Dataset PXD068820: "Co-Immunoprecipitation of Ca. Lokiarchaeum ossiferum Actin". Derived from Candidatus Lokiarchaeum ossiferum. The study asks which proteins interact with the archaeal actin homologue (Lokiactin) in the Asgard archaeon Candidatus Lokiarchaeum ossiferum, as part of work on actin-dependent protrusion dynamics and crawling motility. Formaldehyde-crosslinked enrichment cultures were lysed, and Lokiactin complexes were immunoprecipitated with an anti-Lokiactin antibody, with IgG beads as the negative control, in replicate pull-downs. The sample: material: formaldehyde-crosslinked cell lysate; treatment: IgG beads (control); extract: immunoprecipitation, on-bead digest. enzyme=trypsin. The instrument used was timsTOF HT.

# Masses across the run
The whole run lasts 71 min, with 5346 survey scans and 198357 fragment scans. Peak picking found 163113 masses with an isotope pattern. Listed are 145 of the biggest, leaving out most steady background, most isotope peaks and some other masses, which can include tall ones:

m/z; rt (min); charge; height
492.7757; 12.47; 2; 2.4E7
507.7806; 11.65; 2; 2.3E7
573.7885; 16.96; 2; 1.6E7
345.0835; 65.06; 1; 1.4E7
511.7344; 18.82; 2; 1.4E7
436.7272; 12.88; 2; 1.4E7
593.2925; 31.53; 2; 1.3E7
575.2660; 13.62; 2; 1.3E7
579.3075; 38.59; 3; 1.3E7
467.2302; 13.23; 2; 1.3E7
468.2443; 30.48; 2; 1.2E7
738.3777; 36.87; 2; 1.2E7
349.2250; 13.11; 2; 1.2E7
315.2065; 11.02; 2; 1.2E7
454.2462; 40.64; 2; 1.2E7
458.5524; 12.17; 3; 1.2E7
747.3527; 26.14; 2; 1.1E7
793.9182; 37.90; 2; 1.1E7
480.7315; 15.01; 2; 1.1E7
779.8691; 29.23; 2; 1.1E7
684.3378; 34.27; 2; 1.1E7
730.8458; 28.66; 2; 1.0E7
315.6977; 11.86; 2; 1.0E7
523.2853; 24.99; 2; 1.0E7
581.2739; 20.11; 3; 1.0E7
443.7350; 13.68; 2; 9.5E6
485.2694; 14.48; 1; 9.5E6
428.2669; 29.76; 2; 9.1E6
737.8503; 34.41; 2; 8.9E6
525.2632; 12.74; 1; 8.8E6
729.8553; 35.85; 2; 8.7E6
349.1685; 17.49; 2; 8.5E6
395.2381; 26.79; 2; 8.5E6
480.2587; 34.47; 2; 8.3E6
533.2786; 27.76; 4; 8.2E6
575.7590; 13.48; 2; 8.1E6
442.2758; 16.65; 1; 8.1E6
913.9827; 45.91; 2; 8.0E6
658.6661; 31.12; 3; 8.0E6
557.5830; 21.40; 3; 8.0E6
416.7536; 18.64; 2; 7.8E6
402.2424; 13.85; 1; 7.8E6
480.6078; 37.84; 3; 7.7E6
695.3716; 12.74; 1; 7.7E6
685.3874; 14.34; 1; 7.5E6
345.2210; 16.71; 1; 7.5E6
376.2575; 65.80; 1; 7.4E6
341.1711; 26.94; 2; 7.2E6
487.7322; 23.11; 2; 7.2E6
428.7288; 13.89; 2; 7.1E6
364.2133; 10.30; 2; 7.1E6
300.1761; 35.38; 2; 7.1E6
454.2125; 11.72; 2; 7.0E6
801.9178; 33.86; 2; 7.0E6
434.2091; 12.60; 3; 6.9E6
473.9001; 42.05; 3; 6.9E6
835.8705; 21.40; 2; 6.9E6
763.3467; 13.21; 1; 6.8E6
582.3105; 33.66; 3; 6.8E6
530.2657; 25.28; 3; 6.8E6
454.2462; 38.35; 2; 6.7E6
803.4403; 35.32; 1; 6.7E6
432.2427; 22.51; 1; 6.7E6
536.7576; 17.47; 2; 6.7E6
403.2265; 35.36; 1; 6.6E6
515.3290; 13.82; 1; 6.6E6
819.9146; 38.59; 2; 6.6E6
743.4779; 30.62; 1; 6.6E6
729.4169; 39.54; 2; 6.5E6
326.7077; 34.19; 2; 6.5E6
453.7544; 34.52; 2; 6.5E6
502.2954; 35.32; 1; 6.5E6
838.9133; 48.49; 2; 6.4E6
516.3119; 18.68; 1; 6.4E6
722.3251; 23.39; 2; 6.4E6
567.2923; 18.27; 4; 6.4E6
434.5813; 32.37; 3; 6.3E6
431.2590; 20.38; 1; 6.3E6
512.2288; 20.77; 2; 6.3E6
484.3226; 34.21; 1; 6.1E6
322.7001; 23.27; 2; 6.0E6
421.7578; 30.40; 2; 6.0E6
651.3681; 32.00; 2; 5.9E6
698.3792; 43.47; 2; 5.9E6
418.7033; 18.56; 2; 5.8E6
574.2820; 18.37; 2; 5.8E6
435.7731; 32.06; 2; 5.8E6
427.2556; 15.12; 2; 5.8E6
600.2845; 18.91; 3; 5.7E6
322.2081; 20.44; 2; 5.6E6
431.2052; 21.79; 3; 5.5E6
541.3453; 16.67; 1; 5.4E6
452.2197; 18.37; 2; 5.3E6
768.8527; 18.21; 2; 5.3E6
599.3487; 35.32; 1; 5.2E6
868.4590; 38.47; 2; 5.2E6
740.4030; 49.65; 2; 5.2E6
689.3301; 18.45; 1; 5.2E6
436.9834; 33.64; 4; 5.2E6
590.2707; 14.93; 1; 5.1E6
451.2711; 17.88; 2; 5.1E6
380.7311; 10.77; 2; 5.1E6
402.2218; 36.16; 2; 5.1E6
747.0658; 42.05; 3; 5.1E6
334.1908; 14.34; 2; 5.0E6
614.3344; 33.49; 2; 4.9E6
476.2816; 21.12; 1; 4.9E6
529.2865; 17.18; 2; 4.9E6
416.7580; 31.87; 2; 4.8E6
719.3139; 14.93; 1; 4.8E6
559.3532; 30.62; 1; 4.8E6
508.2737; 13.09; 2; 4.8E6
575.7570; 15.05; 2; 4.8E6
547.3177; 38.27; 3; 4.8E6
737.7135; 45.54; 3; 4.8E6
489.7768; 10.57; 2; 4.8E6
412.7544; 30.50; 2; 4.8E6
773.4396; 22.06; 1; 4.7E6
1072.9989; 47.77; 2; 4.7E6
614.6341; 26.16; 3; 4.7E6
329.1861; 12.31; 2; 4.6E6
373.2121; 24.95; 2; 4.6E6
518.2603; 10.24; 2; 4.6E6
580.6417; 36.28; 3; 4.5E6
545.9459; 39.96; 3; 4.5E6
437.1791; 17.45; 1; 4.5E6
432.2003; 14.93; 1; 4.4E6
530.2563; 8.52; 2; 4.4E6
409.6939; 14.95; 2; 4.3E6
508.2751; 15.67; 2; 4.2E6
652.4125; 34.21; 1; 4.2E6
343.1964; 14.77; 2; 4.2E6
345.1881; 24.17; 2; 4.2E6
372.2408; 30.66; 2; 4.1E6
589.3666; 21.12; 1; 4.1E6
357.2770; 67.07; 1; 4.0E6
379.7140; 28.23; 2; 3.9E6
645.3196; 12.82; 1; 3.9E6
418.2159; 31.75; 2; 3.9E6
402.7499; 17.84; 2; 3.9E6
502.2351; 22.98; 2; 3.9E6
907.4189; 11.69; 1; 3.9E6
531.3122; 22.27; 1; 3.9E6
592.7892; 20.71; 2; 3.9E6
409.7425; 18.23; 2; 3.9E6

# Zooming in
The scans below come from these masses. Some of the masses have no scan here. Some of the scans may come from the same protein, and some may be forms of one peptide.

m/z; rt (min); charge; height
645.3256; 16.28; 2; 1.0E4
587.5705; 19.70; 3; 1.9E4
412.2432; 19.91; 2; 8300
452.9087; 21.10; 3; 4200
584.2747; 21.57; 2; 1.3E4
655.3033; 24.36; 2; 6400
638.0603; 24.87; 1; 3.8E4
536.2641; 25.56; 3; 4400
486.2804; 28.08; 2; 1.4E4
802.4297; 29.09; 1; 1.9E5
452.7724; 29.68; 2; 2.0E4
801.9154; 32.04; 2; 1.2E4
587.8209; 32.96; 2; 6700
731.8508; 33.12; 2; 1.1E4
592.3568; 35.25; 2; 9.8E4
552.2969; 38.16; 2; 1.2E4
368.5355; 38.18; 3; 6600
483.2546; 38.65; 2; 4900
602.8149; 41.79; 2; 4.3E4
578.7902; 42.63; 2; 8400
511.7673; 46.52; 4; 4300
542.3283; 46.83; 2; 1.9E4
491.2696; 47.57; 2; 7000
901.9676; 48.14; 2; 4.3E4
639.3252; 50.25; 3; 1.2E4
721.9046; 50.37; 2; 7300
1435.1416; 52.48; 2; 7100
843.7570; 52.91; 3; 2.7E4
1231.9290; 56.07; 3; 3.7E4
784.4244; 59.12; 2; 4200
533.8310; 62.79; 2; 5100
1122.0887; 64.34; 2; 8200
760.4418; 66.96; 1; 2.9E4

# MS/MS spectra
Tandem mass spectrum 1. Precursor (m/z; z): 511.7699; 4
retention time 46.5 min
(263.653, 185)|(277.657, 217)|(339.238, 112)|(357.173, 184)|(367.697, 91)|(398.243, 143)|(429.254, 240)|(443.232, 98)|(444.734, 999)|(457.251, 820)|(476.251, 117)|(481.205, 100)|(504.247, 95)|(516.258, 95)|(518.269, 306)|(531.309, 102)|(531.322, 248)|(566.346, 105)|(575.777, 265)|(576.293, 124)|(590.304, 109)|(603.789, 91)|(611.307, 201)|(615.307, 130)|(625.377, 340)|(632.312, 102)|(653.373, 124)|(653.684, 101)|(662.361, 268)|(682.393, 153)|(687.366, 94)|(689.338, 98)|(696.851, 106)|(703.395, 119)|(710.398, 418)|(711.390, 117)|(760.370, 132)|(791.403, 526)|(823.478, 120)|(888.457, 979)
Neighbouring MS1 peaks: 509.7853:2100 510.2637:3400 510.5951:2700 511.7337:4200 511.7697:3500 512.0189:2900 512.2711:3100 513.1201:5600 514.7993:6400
Hits: {"SNRVPVGLADFPEMVERK": "confident, 99%"}
Source protein: S-adenosylmethionine synthase (NEF87_002542, A0ABY6HTQ9)
Labelled peaks: 277.657 [b5++] | 429.254 [a4] | 444.734 [y7++] | 457.251 [b4] | 516.258 [int MVER] | 518.269 [y8++] | 531.322 [y4] | 575.777 [y9++] | 611.307 [y10++] | 625.377 [a6] | 653.373 [b6] | 662.361 [y5] | 710.398 [b7] | 791.403 [y6] | 823.478 [b8] | 888.457 [y7]

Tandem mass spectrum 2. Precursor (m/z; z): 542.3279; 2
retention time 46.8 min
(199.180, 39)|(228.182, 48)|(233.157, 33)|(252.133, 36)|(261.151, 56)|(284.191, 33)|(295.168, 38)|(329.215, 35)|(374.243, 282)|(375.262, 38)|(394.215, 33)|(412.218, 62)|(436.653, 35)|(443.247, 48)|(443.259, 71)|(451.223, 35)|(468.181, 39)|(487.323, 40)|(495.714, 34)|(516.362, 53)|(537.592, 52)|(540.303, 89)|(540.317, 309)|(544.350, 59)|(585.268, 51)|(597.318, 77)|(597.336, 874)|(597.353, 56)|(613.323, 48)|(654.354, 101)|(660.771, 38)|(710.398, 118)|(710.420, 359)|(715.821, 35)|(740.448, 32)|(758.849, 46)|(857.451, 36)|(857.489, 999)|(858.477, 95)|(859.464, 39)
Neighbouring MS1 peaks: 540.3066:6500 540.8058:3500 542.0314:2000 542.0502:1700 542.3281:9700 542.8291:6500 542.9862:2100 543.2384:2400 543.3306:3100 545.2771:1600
Hits: {"ILFIGPPAAGK": "confident, 99%"}
Source protein: GTP-binding protein (NEF87_000693, A0ABY6HLM2)
Labelled peaks: 199.180 [a2] | 252.133 [int GPP] | 374.243 [b3] | 443.259 [y5] | 487.323 [b4] | 540.317 [y6] | 544.350 [b5] | 597.336 [y7] | 710.420 [y8] | 857.489 [y9]

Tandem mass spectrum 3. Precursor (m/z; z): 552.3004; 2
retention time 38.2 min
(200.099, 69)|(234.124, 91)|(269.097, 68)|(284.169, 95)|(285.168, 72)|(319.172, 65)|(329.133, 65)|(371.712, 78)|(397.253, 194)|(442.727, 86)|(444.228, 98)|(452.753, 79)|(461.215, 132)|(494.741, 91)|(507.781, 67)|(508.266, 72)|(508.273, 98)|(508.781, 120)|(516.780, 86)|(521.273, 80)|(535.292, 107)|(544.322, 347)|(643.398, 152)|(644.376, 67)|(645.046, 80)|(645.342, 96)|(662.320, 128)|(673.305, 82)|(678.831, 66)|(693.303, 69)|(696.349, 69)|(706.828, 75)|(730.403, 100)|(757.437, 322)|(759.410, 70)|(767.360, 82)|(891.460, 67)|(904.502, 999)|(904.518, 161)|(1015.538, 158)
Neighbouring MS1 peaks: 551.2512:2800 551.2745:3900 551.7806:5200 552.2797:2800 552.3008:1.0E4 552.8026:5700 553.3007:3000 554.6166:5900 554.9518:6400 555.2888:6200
Hits: {"AQFNVFLHK": "confident, 99%"}
Source protein: GTP-binding protein (NEF87_000693, A0ABY6HLM2)
Labelled peaks: 200.099 [b2] | 284.169 [y2] | 319.172 [a3] | 397.253 [y3] | 452.753 [y7++] | 461.215 [b4] | 508.273 [y8-NH3++] | 516.780 [y8++] | 544.322 [y4] | 643.398 [y5] | 757.437 [y6] | 904.502 [y7] | 1015.538 [y8-NH3]

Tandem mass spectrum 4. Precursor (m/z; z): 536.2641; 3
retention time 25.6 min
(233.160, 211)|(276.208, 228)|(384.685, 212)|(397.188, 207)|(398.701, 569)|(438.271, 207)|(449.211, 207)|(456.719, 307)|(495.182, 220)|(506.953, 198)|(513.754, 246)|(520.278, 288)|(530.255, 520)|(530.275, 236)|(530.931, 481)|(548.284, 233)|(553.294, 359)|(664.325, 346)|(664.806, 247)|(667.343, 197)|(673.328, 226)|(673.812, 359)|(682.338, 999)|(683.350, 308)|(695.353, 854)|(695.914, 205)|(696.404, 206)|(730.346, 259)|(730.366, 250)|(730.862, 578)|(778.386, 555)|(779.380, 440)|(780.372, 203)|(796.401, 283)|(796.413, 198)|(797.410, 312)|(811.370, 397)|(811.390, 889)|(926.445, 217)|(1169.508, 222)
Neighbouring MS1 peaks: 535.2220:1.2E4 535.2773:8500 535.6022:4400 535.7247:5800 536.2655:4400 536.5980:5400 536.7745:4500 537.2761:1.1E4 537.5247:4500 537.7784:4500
Hits: {"FLRDYTEEDYKK": "confident, 99%"}
Source protein: Galactokinase (galK, A0ABY6HQW0)
Labelled peaks: 397.188 [y6-H2O++] | 398.701 [b6++] | 438.271 [y3] | 456.719 [y7++] | 530.255 [parent-H2O+++] | 548.284 [int LRDY] | 553.294 [y4] | 664.325 [y5-H2O] | 664.806 [y10-H2O++] | 673.812 [y10++] | 682.338 [y5] | 695.353 [b5] | 730.366 [y11++] | 778.386 [b6-H2O] | 779.380 [b6-NH3] | 796.401 [b6] | 811.390 [y6] | 1169.508 [b9]

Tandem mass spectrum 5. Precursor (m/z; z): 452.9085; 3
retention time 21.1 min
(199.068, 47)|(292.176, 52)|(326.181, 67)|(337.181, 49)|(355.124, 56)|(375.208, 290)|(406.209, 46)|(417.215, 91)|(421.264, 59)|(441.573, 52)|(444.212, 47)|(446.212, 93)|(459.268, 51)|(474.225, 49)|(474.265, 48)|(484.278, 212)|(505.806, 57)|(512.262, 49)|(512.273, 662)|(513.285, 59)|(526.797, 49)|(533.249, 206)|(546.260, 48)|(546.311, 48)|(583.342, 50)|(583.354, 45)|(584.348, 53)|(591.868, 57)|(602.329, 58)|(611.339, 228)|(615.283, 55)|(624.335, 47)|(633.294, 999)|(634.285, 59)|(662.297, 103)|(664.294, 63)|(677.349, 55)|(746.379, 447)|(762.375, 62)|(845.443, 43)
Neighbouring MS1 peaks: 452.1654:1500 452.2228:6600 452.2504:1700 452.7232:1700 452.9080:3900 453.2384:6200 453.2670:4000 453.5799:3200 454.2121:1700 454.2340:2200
Hits: {"RAFHVISENQR": "confident, 99%"}
Source protein: Galactokinase (galK, A0ABY6HQW0)
Labelled peaks: 375.208 [b3] | 417.215 [y3] | 484.278 [a4] | 512.273 [b4] | 546.260 [y4] | 583.342 [a5] | 611.339 [b5] | 615.283 [y5-H2O] | 633.294 [y5] | 746.379 [y6] | 845.443 [y7]

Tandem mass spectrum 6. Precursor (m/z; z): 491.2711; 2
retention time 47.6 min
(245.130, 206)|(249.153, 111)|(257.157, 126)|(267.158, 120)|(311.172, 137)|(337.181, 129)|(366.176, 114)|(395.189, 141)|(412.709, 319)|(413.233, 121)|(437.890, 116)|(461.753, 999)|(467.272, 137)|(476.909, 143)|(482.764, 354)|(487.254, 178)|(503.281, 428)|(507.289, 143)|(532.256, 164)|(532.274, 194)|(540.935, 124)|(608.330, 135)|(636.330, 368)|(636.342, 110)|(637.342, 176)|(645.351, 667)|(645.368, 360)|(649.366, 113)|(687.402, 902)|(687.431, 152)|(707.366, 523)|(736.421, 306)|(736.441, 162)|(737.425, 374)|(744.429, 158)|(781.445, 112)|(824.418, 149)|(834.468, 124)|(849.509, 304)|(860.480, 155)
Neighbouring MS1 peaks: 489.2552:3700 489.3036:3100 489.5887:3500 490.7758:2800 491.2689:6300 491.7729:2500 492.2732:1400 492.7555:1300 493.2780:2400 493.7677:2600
Hits: {"FFAILADGK": "fairly confident, 95%"}
Source protein: MoaD/ThiS family protein (NEF87_001214, A0ABY6HQS6)
Labelled peaks: 366.176 [b3] | 482.764 [parent-NH3++] | 503.281 [y5] | 645.368 [b6-H2O] | 687.402 [y7] | 834.468 [y8]

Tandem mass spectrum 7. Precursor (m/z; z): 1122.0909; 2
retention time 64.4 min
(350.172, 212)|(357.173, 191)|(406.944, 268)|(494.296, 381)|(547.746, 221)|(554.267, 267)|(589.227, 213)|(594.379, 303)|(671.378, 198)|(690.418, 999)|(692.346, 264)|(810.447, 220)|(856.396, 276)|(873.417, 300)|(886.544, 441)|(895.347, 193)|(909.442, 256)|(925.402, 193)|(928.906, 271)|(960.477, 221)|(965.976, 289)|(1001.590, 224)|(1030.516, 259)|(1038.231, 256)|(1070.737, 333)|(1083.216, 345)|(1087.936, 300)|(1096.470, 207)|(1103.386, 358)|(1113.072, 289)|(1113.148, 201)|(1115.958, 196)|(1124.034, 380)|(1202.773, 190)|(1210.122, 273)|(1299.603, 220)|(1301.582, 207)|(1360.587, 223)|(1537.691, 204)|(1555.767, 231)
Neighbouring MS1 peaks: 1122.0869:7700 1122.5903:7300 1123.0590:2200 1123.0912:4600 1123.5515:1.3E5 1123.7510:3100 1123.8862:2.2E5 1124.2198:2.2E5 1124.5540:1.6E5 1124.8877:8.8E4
Hits: {"DQISLLNGC[Carbamidomethyl]LENPVPVFISK": "tentative, 60%", "none of these": "tentative, 40%"}
Source protein: 50S ribosomal protein L30e (NEF87_001571, A0ABY6HRV4), if the peptide is right
Labelled peaks: 357.173 [b3] | 494.296 [y4] | 690.418 [y6] | 886.544 [y8] | 1113.072 [parent-H2O++] | 1555.767 [y14-H2O]

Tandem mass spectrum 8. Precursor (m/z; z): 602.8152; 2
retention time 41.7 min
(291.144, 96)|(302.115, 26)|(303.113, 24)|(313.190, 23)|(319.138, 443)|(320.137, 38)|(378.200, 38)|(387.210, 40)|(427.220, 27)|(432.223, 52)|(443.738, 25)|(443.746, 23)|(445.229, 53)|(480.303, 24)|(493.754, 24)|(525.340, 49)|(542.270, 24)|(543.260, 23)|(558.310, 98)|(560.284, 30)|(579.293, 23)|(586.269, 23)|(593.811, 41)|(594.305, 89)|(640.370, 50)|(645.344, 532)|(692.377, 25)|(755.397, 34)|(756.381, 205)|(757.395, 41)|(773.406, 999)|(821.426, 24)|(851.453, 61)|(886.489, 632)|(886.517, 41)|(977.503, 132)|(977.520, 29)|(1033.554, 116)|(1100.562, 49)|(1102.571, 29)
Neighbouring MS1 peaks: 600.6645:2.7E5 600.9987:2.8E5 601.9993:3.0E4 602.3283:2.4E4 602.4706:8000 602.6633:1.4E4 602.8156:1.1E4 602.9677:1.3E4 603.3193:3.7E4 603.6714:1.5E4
Hits: {"LGFGRNQLHY": "tentative, 40%", "none of these": "tentative, 60%"}
Source protein: Uncharacterized protein (NEF87_000463, A0ABY6HLI6), if the peptide is right
Labelled peaks: 319.138 [y2] | 378.200 [b7-H2O++] | 387.210 [b7++] | 432.223 [y3] | 443.746 [b8++] | 542.270 [y4-H2O] | 543.260 [y4-NH3] | 560.284 [y4] | 593.811 [parent-H2O++] | 594.305 [parent-NH3++] | 645.344 [b6] | 755.397 [b7-H2O] | 756.381 [b7-NH3] | 773.406 [b7] | 886.489 [b8]

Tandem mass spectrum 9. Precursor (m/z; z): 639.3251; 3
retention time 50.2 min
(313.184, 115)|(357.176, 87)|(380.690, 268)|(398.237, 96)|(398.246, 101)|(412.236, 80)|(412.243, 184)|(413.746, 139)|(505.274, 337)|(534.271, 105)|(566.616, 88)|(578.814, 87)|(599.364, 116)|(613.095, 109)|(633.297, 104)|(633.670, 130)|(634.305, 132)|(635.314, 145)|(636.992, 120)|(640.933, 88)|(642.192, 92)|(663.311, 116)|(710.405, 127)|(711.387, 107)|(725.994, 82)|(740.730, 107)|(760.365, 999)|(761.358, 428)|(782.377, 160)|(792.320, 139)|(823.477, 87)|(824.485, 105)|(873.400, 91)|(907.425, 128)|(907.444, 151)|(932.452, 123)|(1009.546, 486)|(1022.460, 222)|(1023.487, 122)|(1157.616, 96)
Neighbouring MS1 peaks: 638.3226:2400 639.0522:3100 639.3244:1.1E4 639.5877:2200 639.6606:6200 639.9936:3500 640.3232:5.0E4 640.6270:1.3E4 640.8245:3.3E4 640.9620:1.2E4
Compared with scan 1, the neutral mass is about 128.10 Da lighter. The peaks in common include scan 1's b8. Moved by the same mass, divided by the ion's charge: that scan's y5 to 534.271 (y4 here), y6 to 663.311 (y5 here), y7 to 760.365 (y6 here), y7++ to 380.690 (y6++ here).
Hits: {"SNRVPVGLADFPEMVER": "fairly confident, 90%"}
Source protein: S-adenosylmethionine synthase (NEF87_002542, A0ABY6HTQ9)
Labelled peaks: 357.176 [int GLAD] | 380.690 [y6++] | 412.243 [b8++] | 505.274 [b10++] | 534.271 [y4] | 578.814 [b11++] | 663.311 [y5] | 760.365 [y6] | 823.477 [b8] | 907.425 [y7] | 1009.546 [b10] | 1022.460 [y8]

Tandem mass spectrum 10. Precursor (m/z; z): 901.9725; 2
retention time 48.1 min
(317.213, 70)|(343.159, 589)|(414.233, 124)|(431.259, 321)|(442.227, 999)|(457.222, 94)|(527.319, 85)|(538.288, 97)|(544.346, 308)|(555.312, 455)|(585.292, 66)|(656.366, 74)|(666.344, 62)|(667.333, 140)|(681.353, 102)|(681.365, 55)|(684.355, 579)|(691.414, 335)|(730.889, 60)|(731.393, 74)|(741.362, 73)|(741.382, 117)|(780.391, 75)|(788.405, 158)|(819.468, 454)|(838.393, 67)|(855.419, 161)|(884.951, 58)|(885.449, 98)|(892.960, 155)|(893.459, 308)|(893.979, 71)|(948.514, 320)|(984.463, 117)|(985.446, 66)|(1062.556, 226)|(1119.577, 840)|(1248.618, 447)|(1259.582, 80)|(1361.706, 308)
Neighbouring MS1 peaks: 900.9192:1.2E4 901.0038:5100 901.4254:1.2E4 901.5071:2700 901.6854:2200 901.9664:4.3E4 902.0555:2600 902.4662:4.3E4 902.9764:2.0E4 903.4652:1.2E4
Hits: {"NIDLEKHVIIDARTK plus a calcium ion in place of two protons (+37.947 Da), site not determined": "doubtful, 35%", "none of these": "leaning, 65%"}
Source protein: S-adenosylmethionine synthase (NEF87_002542, A0ABY6HTQ9), if the peptide is right
Labelled peaks: 343.159 [b3] | 585.292 [b5] | 730.889 [y12++] | 731.393 [y12++ isotope] | 741.362 [y6] | 788.405 [y13++] | 892.960 [parent-H2O++] | 893.459 [parent-NH3++]

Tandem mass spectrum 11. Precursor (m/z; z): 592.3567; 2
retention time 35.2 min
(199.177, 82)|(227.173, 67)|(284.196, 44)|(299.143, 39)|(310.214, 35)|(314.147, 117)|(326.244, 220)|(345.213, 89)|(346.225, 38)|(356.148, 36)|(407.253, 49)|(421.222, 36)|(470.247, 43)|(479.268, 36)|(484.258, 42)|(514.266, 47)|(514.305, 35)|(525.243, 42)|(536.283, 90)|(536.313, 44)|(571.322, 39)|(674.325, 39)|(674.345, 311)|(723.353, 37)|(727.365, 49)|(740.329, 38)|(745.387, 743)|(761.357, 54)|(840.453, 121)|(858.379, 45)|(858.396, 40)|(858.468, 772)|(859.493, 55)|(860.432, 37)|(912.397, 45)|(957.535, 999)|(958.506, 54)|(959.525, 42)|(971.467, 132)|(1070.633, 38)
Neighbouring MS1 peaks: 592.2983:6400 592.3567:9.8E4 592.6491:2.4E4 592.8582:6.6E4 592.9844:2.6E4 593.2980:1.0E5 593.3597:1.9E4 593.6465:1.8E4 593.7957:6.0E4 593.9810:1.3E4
Hits: {"LLVLANNTPTK": "confident, 99%"}
Source protein: 50S ribosomal protein L30e (NEF87_001571, A0ABY6HRV4)
Labelled peaks: 199.177 [a2] | 227.173 [b2] | 284.196 [int VLA] | 326.244 [b3] | 345.213 [y3] | 421.222 [y8-NH3++] | 479.268 [y9++] | 674.345 [y6] | 727.365 [y7-H2O] | 745.387 [y7] | 840.453 [y8-H2O] | 858.468 [y8] | 957.535 [y9] | 1070.633 [y10]

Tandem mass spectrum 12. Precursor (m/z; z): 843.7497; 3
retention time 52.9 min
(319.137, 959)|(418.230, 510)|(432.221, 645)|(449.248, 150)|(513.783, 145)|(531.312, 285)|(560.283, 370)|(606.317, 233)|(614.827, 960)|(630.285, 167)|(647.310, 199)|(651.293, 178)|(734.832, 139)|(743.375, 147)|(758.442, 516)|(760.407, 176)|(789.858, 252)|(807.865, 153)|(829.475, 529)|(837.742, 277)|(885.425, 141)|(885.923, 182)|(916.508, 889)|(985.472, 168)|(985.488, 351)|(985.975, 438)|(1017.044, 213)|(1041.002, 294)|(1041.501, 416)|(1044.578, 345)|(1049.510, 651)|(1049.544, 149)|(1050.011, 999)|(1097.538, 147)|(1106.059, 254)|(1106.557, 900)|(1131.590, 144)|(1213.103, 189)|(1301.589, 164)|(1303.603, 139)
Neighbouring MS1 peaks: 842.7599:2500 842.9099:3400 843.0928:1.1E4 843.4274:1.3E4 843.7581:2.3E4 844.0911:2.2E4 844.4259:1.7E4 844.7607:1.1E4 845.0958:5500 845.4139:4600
Hits: {"DNSESLGINSSKAGDHRAIGIAC[Carbamidomethyl]R picked at isotope +1": "tentative, 60%", "none of these": "tentative, 40%"}
Source protein: NAD kinase (nadK, A0ABY6HW18), if the peptide is right
Labelled peaks: 743.375 [y7-NH3] | 760.407 [y7] | 916.508 [y8] | 1097.538 [b22++] | 1106.557 [y21++] | 1303.603 [b13]

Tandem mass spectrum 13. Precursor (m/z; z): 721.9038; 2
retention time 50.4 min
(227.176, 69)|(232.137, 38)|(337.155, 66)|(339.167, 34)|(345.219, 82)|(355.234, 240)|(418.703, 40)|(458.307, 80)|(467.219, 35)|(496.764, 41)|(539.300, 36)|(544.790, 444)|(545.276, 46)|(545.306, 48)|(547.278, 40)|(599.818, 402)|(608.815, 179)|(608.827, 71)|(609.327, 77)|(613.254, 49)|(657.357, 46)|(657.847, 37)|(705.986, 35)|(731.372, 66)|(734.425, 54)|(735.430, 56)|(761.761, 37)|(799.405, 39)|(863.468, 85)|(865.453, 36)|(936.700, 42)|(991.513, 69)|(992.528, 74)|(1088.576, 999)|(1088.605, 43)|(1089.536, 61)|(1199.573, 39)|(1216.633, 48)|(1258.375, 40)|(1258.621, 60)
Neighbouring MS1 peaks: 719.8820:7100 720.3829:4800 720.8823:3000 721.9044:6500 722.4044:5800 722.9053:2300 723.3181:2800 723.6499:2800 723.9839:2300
Hits: {"ILQPQEFEIIGR": "confident, 99%"}
Source protein: S-adenosylmethionine synthase (NEF87_002542, A0ABY6HTQ9)
Labelled peaks: 227.176 [b2] | 232.137 [y2] | 345.219 [y3] | 355.234 [b3] | 458.307 [y4] | 544.790 [y9++] | 599.818 [y10-H2O++] | 608.815 [y10++] | 734.425 [y6] | 863.468 [y7] | 991.513 [y8] | 1088.576 [y9] | 1216.633 [y10]

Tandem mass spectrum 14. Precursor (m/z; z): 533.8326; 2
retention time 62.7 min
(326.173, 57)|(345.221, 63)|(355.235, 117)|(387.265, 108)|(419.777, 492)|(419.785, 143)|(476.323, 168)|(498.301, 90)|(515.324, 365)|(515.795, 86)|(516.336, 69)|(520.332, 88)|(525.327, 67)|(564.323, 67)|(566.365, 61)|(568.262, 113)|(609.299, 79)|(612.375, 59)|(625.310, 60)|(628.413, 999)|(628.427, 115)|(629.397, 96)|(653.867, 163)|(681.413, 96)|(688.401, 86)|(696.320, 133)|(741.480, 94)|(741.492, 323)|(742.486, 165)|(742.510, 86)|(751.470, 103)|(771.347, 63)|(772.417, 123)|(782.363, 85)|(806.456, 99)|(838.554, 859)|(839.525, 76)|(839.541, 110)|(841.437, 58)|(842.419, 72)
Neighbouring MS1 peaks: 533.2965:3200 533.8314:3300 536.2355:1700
Hits: {"DLPLLQVLR": "confident, 99%"}
Source protein: Phosphoglycerate kinase (NEF87_004365, A0ABY6HXD5)
Labelled peaks: 326.173 [b3] | 355.235 [int LLQ] | 387.265 [y3] | 419.777 [y7++] | 476.323 [y8++] | 498.301 [y4-NH3] | 515.324 [y4] | 525.327 [parent-NH3++] | 628.413 [y5] | 741.492 [y6] | 838.554 [y7]

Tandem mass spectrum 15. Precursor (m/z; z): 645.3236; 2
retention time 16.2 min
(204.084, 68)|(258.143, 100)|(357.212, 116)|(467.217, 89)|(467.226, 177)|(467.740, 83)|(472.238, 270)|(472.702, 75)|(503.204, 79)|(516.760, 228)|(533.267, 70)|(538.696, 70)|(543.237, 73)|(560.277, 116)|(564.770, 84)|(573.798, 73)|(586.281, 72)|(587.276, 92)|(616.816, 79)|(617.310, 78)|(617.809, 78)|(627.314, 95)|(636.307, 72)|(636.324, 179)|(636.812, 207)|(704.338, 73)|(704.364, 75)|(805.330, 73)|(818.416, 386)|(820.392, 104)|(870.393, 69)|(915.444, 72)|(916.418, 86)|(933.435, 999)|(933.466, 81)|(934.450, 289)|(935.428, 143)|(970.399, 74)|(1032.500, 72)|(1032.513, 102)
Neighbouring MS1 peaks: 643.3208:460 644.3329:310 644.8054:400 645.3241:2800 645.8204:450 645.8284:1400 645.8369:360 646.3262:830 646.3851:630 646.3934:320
Hits: {"[Carbamyl]-ITVDDKHYQK": "doubtful, 30%", "none of these": "leaning, 70%"}
Source protein: Alpha-S2-casein (CSN1S2, P02663, Bos taurus), a common contaminant, if the peptide is right
Labelled peaks: 258.143 [b2] | 357.212 [b3] | 467.226 [y7++] | 472.238 [b4] | 516.760 [y8++] | 587.276 [b5] | 636.324 [parent-H2O++] | 636.812 [parent-NH3++] | 818.416 [y6] | 915.444 [y7-H2O] | 916.418 [y7-NH3] | 933.435 [y7] | 1032.513 [y8]

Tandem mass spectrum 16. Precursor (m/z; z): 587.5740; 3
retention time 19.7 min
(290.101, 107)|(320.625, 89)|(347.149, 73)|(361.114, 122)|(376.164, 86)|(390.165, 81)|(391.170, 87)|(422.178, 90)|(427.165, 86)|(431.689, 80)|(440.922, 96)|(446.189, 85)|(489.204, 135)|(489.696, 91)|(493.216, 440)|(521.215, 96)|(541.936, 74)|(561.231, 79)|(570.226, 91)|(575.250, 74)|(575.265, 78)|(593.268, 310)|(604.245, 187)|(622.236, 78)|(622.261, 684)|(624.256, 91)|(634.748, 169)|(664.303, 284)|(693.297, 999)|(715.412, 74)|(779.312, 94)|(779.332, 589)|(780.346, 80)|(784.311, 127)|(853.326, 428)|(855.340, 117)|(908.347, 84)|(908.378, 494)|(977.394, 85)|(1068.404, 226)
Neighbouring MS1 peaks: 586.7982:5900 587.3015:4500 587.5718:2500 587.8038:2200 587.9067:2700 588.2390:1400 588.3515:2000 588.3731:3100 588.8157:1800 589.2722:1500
Hits: {"GHPDSVADEC[Carbamidomethyl]AEAC[Carbamidomethyl]SR": "confident, 99%"}
Source protein: S-adenosylmethionine synthase (NEF87_002542, A0ABY6HTQ9)
Labelled peaks: 347.149 [y6++] | 390.165 [b8++] | 422.178 [y3] | 427.165 [y7++] | 493.216 [y4] | 570.226 [b11++] | 575.250 [b6-H2O] | 593.268 [b6] | 604.245 [y5-H2O] | 622.261 [y5] | 634.748 [b12++] | 664.303 [b7] | 693.297 [y6] | 779.332 [b8] | 853.326 [y7] | 908.378 [b9] | 1068.404 [b10]

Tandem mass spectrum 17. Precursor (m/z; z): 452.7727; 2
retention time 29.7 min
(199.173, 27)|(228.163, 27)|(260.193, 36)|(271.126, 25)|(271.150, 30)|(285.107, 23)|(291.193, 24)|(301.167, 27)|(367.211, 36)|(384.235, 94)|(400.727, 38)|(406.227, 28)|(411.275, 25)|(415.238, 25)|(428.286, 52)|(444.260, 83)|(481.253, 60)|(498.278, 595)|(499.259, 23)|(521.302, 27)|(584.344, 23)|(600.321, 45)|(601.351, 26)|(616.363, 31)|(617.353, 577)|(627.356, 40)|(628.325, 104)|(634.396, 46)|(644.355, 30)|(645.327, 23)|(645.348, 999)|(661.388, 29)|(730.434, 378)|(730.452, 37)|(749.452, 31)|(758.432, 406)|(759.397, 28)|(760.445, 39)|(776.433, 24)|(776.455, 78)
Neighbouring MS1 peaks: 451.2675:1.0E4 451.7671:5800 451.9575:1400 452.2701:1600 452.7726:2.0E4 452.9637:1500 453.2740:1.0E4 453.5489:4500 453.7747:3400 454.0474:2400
Hits: {"NRLNFLK": "confident, 99%"}
Source protein: Alpha-S2-casein (CSN1S2, P02663, Bos taurus), a common contaminant
Labelled peaks: 260.193 [y2] | 271.150 [b2] | 367.211 [b3-NH3] | 384.235 [b3] | 444.260 [parent-NH3++] | 481.253 [b4-NH3] | 498.278 [b4] | 521.302 [y4] | 617.353 [a5] | 628.325 [b5-NH3] | 634.396 [y5] | 645.348 [b5] | 730.434 [a6] | 758.432 [b6]

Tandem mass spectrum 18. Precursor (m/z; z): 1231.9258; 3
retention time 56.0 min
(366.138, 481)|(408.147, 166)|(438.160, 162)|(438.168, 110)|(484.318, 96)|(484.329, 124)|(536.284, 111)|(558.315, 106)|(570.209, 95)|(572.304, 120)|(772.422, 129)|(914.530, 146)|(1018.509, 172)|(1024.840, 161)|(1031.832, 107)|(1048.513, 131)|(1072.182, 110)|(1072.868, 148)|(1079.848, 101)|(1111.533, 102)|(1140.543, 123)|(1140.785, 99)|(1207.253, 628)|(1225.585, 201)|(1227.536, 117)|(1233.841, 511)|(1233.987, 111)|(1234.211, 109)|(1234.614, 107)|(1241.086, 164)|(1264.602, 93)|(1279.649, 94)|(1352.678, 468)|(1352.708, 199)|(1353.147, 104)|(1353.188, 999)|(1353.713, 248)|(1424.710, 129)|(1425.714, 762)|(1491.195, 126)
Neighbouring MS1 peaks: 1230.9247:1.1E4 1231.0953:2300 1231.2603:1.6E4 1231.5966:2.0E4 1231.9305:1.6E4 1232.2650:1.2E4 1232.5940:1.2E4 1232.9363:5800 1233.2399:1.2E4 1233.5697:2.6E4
Hits: {"VAELIDANKEEGEPTDAFLMRM[Oxidation]LGIANEDESIR picked at isotope +1": "doubtful, 25%", "VAELIDANKEEGEPTDAFLM[Oxidation]RMLGIANEDESIR picked at isotope +1": "doubtful, 15%", "VAELIDAN[Deamidated]KEEGEPTDAFLMRM[Oxidation]LGIANEDESIR": "doubtful, 5%", "none of these": "tentative, 55%"}
Source protein: GTP-binding protein (NEF87_000693, A0ABY6HLM2), if the peptide is right
Labelled peaks (best match): 1225.585 [parent-H2O+++] | 1241.086 [y22++] | 1491.195 [y26++]

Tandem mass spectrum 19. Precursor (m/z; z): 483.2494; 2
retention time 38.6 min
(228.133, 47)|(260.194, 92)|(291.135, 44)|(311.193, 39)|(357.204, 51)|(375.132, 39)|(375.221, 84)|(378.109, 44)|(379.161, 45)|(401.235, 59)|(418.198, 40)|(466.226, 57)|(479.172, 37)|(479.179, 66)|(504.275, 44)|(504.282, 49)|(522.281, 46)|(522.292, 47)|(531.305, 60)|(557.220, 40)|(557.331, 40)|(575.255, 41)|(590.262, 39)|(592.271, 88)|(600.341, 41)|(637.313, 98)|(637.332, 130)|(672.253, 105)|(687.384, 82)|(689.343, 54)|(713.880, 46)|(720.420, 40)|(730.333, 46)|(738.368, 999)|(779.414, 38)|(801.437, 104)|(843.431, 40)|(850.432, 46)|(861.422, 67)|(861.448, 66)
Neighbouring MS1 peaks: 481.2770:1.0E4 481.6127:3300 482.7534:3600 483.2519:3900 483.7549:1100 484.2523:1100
Hits: {"NITDFDIK": "confident, 99%"}
Source protein: Phosphoglycerate kinase (NEF87_004365, A0ABY6HXD5)
Labelled peaks: 228.133 [b2] | 260.194 [y2] | 357.204 [y3-H2O] | 375.221 [y3] | 479.172 [int TDFD] | 504.282 [y4-H2O] | 522.292 [y4] | 637.313 [y5] | 738.368 [y6]

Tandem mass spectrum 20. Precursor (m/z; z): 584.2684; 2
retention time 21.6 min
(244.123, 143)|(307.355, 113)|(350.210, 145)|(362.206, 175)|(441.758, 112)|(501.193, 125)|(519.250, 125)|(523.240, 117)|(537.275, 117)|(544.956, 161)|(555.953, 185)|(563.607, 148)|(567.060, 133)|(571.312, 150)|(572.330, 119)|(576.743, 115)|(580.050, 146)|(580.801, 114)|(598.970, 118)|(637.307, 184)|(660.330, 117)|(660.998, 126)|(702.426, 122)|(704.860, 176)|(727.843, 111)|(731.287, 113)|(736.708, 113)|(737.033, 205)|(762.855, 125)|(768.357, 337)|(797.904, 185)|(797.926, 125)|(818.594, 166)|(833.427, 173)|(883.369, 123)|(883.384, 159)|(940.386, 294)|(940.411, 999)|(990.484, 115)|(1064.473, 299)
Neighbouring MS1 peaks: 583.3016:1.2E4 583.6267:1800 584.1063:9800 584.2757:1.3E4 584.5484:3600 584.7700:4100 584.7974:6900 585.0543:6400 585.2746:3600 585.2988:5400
Hits: {"NLGDMTSSNTK": "confident, 99%"}
Source protein: NAD kinase (nadK, A0ABY6HW18)
Labelled peaks: 362.206 [y3] | 519.250 [y5-NH3] | 637.307 [y6] | 768.357 [y7] | 883.384 [y8] | 940.411 [y9]

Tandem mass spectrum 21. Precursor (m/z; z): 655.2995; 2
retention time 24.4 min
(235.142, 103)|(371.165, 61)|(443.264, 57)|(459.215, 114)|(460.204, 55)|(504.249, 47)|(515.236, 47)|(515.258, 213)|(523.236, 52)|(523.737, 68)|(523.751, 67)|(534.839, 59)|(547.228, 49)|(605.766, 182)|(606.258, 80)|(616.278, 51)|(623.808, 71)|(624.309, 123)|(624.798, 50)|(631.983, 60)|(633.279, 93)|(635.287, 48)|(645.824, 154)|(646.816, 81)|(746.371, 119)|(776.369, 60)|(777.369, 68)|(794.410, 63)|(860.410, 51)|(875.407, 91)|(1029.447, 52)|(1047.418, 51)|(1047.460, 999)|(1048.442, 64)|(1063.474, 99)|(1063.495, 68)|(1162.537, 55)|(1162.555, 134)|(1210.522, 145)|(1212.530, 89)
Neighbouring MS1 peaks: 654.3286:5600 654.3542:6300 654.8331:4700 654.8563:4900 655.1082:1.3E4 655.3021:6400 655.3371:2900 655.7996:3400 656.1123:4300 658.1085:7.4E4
Hits: {"VYGDELEDNQK": "confident, 99%"}
Source protein: Uncharacterized protein (NEF87_005006, A0ABY6I1P3)
Labelled peaks: 235.142 [a2] | 504.249 [y4] | 515.236 [y9-H2O++] | 605.766 [y10++] | 633.279 [y5] | 746.371 [y6] | 875.407 [y7] | 1029.447 [y9-H2O] | 1047.460 [y9] | 1210.522 [y10]

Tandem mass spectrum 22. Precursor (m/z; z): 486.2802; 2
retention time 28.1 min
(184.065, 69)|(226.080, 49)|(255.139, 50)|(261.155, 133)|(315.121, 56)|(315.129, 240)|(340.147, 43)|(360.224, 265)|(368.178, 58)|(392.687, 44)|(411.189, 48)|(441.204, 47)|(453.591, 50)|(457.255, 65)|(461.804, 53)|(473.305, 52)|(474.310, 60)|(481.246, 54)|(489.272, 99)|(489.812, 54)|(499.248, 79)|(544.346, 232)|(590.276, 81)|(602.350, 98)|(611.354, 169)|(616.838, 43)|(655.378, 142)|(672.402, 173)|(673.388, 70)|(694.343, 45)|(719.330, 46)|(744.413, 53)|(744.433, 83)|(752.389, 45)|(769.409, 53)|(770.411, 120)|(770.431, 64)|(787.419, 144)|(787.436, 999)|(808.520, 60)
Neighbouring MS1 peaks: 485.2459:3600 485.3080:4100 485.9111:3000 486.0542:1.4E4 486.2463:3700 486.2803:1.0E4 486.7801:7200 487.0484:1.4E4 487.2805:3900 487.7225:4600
Hits: {"AIDQAIVGGK": "confident, 99%"}
Source protein: S-adenosylmethionine synthase (NEF87_002542, A0ABY6HTQ9)
Labelled peaks: 261.155 [y3] | 315.129 [int DQA] | 360.224 [y4] | 411.189 [b4-NH3] | 473.305 [y5] | 481.246 [b5-H2O] | 499.248 [b5] | 544.346 [y6] | 655.378 [y7-NH3] | 672.402 [y7] | 769.409 [y8-H2O] | 770.411 [y8-NH3] | 787.436 [y8]

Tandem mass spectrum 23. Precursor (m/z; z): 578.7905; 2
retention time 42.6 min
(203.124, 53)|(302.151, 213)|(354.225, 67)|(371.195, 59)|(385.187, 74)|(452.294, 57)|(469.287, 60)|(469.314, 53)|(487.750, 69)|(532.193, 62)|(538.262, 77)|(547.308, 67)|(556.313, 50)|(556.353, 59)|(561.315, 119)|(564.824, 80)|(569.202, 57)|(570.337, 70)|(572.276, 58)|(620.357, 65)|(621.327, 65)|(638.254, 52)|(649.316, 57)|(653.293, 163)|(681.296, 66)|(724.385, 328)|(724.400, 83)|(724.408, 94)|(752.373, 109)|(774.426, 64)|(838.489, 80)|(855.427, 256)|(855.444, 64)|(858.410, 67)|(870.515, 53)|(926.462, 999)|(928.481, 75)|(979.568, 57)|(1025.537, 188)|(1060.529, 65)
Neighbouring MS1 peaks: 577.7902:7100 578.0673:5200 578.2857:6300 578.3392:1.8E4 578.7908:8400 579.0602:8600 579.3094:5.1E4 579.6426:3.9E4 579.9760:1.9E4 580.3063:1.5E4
Hits: {"MVAMYSDLVK": "confident, 99%"}
Source protein: Galactokinase (galK, A0ABY6HQW0)
Labelled peaks: 203.124 [a2] | 302.151 [b3] | 561.315 [y5] | 724.385 [y6] | 855.427 [y7] | 926.462 [y8] | 1025.537 [y9]

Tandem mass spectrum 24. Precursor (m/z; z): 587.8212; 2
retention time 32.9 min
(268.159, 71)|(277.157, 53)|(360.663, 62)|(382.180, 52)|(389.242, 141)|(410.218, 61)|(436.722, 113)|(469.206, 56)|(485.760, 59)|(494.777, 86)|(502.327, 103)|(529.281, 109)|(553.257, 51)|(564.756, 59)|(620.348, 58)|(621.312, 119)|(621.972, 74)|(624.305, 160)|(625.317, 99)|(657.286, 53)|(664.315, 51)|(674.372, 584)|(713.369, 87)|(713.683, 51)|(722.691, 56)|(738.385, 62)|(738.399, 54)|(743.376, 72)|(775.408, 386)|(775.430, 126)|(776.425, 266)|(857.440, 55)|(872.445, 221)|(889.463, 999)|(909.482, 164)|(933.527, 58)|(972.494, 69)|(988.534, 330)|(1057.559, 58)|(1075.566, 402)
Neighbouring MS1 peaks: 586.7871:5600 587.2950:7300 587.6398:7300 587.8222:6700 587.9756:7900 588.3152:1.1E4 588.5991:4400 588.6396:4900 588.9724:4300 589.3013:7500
Hits: {"VSVNTGDIIEK": "confident, 99%"}
Source protein: S-adenosylmethionine synthase (NEF87_002542, A0ABY6HTQ9)
Labelled peaks: 389.242 [y3] | 436.722 [y8-NH3++] | 485.760 [y9-H2O++] | 494.777 [y9++] | 502.327 [y4] | 529.281 [y10-H2O++] | 674.372 [y6] | 775.430 [y7] | 872.445 [y8-NH3] | 889.463 [y8] | 988.534 [y9] | 1057.559 [y10-H2O] | 1075.566 [y10]

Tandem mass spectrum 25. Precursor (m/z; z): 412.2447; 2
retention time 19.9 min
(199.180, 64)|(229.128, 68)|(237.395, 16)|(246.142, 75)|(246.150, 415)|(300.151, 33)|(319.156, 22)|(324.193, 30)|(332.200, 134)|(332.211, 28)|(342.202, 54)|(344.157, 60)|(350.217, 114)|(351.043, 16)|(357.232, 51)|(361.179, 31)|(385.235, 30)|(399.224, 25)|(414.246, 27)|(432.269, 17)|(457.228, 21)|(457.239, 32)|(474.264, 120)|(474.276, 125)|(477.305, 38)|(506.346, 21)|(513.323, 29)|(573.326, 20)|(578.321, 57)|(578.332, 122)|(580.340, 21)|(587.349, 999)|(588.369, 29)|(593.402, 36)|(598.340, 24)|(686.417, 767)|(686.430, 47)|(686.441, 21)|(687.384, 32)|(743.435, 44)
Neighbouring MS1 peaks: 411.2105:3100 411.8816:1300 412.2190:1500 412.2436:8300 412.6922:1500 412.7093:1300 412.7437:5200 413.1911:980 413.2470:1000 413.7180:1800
Hits: {"HVIIDAR": "confident, 99%"}
Source protein: S-adenosylmethionine synthase (NEF87_002542, A0ABY6HTQ9)
Labelled peaks: 229.128 [y2-NH3] | 332.211 [b3-H2O] | 342.202 [int IID] | 344.157 [y3-NH3] | 350.217 [b3] | 361.179 [y3] | 457.239 [y4-NH3] | 474.264 [y4] | 578.332 [b5] | 587.349 [y5] | 686.417 [y6]

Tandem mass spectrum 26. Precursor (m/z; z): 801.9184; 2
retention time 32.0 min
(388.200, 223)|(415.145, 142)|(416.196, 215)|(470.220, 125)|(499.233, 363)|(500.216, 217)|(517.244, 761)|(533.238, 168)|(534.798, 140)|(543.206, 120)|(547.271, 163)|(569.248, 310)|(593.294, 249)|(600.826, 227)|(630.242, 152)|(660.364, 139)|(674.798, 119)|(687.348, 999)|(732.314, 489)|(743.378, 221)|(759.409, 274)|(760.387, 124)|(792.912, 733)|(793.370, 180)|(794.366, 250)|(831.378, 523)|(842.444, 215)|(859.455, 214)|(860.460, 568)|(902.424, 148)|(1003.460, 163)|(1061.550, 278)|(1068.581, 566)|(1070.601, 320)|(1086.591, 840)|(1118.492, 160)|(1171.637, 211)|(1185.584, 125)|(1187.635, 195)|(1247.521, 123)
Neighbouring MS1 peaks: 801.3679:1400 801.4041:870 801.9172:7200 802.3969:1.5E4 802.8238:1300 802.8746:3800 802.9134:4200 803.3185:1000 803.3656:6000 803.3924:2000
Hits: no confident match

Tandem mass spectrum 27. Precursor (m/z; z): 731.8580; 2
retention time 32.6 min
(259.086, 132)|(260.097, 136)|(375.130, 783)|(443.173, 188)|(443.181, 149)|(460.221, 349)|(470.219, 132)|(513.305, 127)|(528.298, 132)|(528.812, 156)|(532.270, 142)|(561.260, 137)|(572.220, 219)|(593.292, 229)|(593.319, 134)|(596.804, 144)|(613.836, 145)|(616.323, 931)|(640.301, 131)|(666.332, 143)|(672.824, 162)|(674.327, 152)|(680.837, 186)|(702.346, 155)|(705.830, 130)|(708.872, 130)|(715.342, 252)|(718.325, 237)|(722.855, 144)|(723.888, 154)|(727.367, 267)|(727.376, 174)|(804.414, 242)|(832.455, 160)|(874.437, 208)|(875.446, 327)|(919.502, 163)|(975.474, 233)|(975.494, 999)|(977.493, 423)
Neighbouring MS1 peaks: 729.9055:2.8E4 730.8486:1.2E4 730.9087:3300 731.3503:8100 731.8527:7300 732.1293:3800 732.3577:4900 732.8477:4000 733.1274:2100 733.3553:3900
Hits: {"MENITFTDHAGVK": "fairly confident, 90%"}
Source protein: Serine aminopeptidase S33 domain-containing protein (NEF87_003948, A0ABY6HVW9)
Labelled peaks: 375.130 [b3] | 593.292 [y11-NH3++] | 666.332 [y12++] | 718.325 [b6-H2O] | 722.855 [parent-H2O++] | 727.376 [y7] | 874.437 [y8] | 975.494 [y9]

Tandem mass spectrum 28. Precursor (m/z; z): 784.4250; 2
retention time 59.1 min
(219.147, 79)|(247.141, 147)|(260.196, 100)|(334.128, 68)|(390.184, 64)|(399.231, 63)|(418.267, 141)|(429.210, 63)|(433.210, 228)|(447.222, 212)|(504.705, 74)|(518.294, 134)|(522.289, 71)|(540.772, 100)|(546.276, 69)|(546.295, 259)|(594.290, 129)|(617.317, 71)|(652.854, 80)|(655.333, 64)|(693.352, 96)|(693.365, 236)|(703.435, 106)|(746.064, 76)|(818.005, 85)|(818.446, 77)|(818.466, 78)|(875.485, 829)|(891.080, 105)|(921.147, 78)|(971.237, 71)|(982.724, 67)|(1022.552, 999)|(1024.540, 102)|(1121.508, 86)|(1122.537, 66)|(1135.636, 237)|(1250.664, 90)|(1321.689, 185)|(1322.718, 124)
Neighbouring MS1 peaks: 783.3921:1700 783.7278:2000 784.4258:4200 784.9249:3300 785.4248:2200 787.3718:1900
Hits: {"FVADLFGDTAISAIK": "confident, 99%"}
Source protein: Phosphoglycerate kinase (NEF87_004365, A0ABY6HXD5)
Labelled peaks: 219.147 [a2] | 247.141 [b2] | 260.196 [y2] | 418.267 [y4] | 433.210 [b4] | 447.222 [int ADLF] | 546.295 [b5] | 617.317 [y12-NH3++] | 693.365 [b6] | 703.435 [y7] | 818.466 [y8] | 875.485 [y9] | 1022.552 [y10] | 1135.636 [y11] | 1250.664 [y12] | 1321.689 [y13]

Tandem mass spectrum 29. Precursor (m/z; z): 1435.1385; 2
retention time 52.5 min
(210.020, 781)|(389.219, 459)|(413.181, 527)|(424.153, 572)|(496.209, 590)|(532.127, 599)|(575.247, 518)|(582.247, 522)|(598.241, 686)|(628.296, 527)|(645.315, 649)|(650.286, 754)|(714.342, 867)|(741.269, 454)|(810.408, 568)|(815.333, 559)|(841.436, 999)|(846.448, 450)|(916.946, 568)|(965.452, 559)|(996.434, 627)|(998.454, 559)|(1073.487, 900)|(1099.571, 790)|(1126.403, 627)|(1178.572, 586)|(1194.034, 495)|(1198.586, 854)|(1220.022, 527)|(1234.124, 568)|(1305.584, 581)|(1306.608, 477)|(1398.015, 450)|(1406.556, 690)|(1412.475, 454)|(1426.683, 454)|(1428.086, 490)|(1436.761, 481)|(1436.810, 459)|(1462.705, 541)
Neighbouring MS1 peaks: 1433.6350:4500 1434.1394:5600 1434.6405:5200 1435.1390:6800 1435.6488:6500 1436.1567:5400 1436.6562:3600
Hits: unassigned

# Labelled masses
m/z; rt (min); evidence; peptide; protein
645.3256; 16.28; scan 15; [Carbamyl]-ITVDDKHYQK (only a guess); CSN1S2 of Bos taurus, a contaminant, if the peptide is right
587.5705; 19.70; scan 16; GHPDSVADEC[Carbamidomethyl]AEAC[Carbamidomethyl]SR; S-adenosylmethionine synthase (A0ABY6HTQ9)
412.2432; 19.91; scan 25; HVIIDAR; S-adenosylmethionine synthase (A0ABY6HTQ9)
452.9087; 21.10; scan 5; RAFHVISENQR; galK
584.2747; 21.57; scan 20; NLGDMTSSNTK; nadK
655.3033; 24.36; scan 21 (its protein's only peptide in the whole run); VYGDELEDNQK; Uncharacterized protein (A0ABY6I1P3) (rests on one peptide)
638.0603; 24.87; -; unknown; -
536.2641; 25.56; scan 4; FLRDYTEEDYKK; galK
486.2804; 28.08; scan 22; AIDQAIVGGK; S-adenosylmethionine synthase (A0ABY6HTQ9)
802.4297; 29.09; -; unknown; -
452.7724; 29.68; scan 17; NRLNFLK; CSN1S2 of Bos taurus, a contaminant
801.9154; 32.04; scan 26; unknown; -
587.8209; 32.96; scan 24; VSVNTGDIIEK; S-adenosylmethionine synthase (A0ABY6HTQ9)
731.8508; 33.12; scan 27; MENITFTDHAGVK; Serine aminopeptidase S33 domain-containing protein (A0ABY6HVW9)
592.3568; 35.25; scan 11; LLVLANNTPTK; 50S ribosomal protein L30e (A0ABY6HRV4)
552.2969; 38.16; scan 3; AQFNVFLHK; GTP-binding protein (A0ABY6HLM2)
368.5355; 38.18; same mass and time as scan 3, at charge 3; AQFNVFLHK; GTP-binding protein (A0ABY6HLM2)
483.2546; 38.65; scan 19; NITDFDIK; Phosphoglycerate kinase (A0ABY6HXD5)
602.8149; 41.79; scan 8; LGFGRNQLHY (only a guess); Uncharacterized protein (A0ABY6HLI6), if the peptide is right
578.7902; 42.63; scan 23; MVAMYSDLVK; galK
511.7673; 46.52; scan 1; SNRVPVGLADFPEMVERK; S-adenosylmethionine synthase (A0ABY6HTQ9)
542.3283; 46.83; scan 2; ILFIGPPAAGK; GTP-binding protein (A0ABY6HLM2)
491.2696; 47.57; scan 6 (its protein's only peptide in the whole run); FFAILADGK; MoaD/ThiS family protein (A0ABY6HQS6) (rests on one peptide)
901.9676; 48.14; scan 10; NIDLEKHVIIDARTK, carrying a calcium ion in place of two protons (+37.947 Da) at an undetermined site (only a guess); S-adenosylmethionine synthase (A0ABY6HTQ9), if the peptide is right
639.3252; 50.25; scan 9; SNRVPVGLADFPEMVER; S-adenosylmethionine synthase (A0ABY6HTQ9)
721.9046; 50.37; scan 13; ILQPQEFEIIGR; S-adenosylmethionine synthase (A0ABY6HTQ9)
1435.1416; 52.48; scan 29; unknown; -
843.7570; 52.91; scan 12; DNSESLGINSSKAGDHRAIGIAC[Carbamidomethyl]R picked at isotope +1 (uncertain); nadK, if the peptide is right
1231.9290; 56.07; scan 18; VAELIDANKEEGEPTDAFLMRM[Oxidation]LGIANEDESIR picked at isotope +1 (only a guess); GTP-binding protein (A0ABY6HLM2), if the peptide is right
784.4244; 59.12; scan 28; FVADLFGDTAISAIK; Phosphoglycerate kinase (A0ABY6HXD5)
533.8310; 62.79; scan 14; DLPLLQVLR; Phosphoglycerate kinase (A0ABY6HXD5)
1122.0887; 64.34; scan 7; DQISLLNGC[Carbamidomethyl]LENPVPVFISK (uncertain); 50S ribosomal protein L30e (A0ABY6HRV4), if the peptide is right
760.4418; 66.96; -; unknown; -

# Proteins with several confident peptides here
- Scans 1, 9, 13, 16, 22, 24 and 25: 7 peptides of S-adenosylmethionine synthase (NEF87_002542, A0ABY6HTQ9). These scans cover residues 7-24, 27-42, 79-100, 130-136 and 259-269 of its 408 residues. Scan 10 may belong here too.
- Scans 2 and 3: 2 peptides of GTP-binding protein (NEF87_000693, A0ABY6HLM2). These scans cover residues 49-59 and 160-168 of its 245 residues. Scan 18 may belong here too.
- Scans 4, 5 and 23: 3 peptides of Galactokinase (galK, A0ABY6HQW0). These scans cover residues 76-85, 244-255 and 267-277 of its 386 residues.
- Scans 14, 19 and 28: 3 peptides of Phosphoglycerate kinase (NEF87_004365, A0ABY6HXD5). These scans cover residues 8-15, 91-105 and 391-399 of its 404 residues.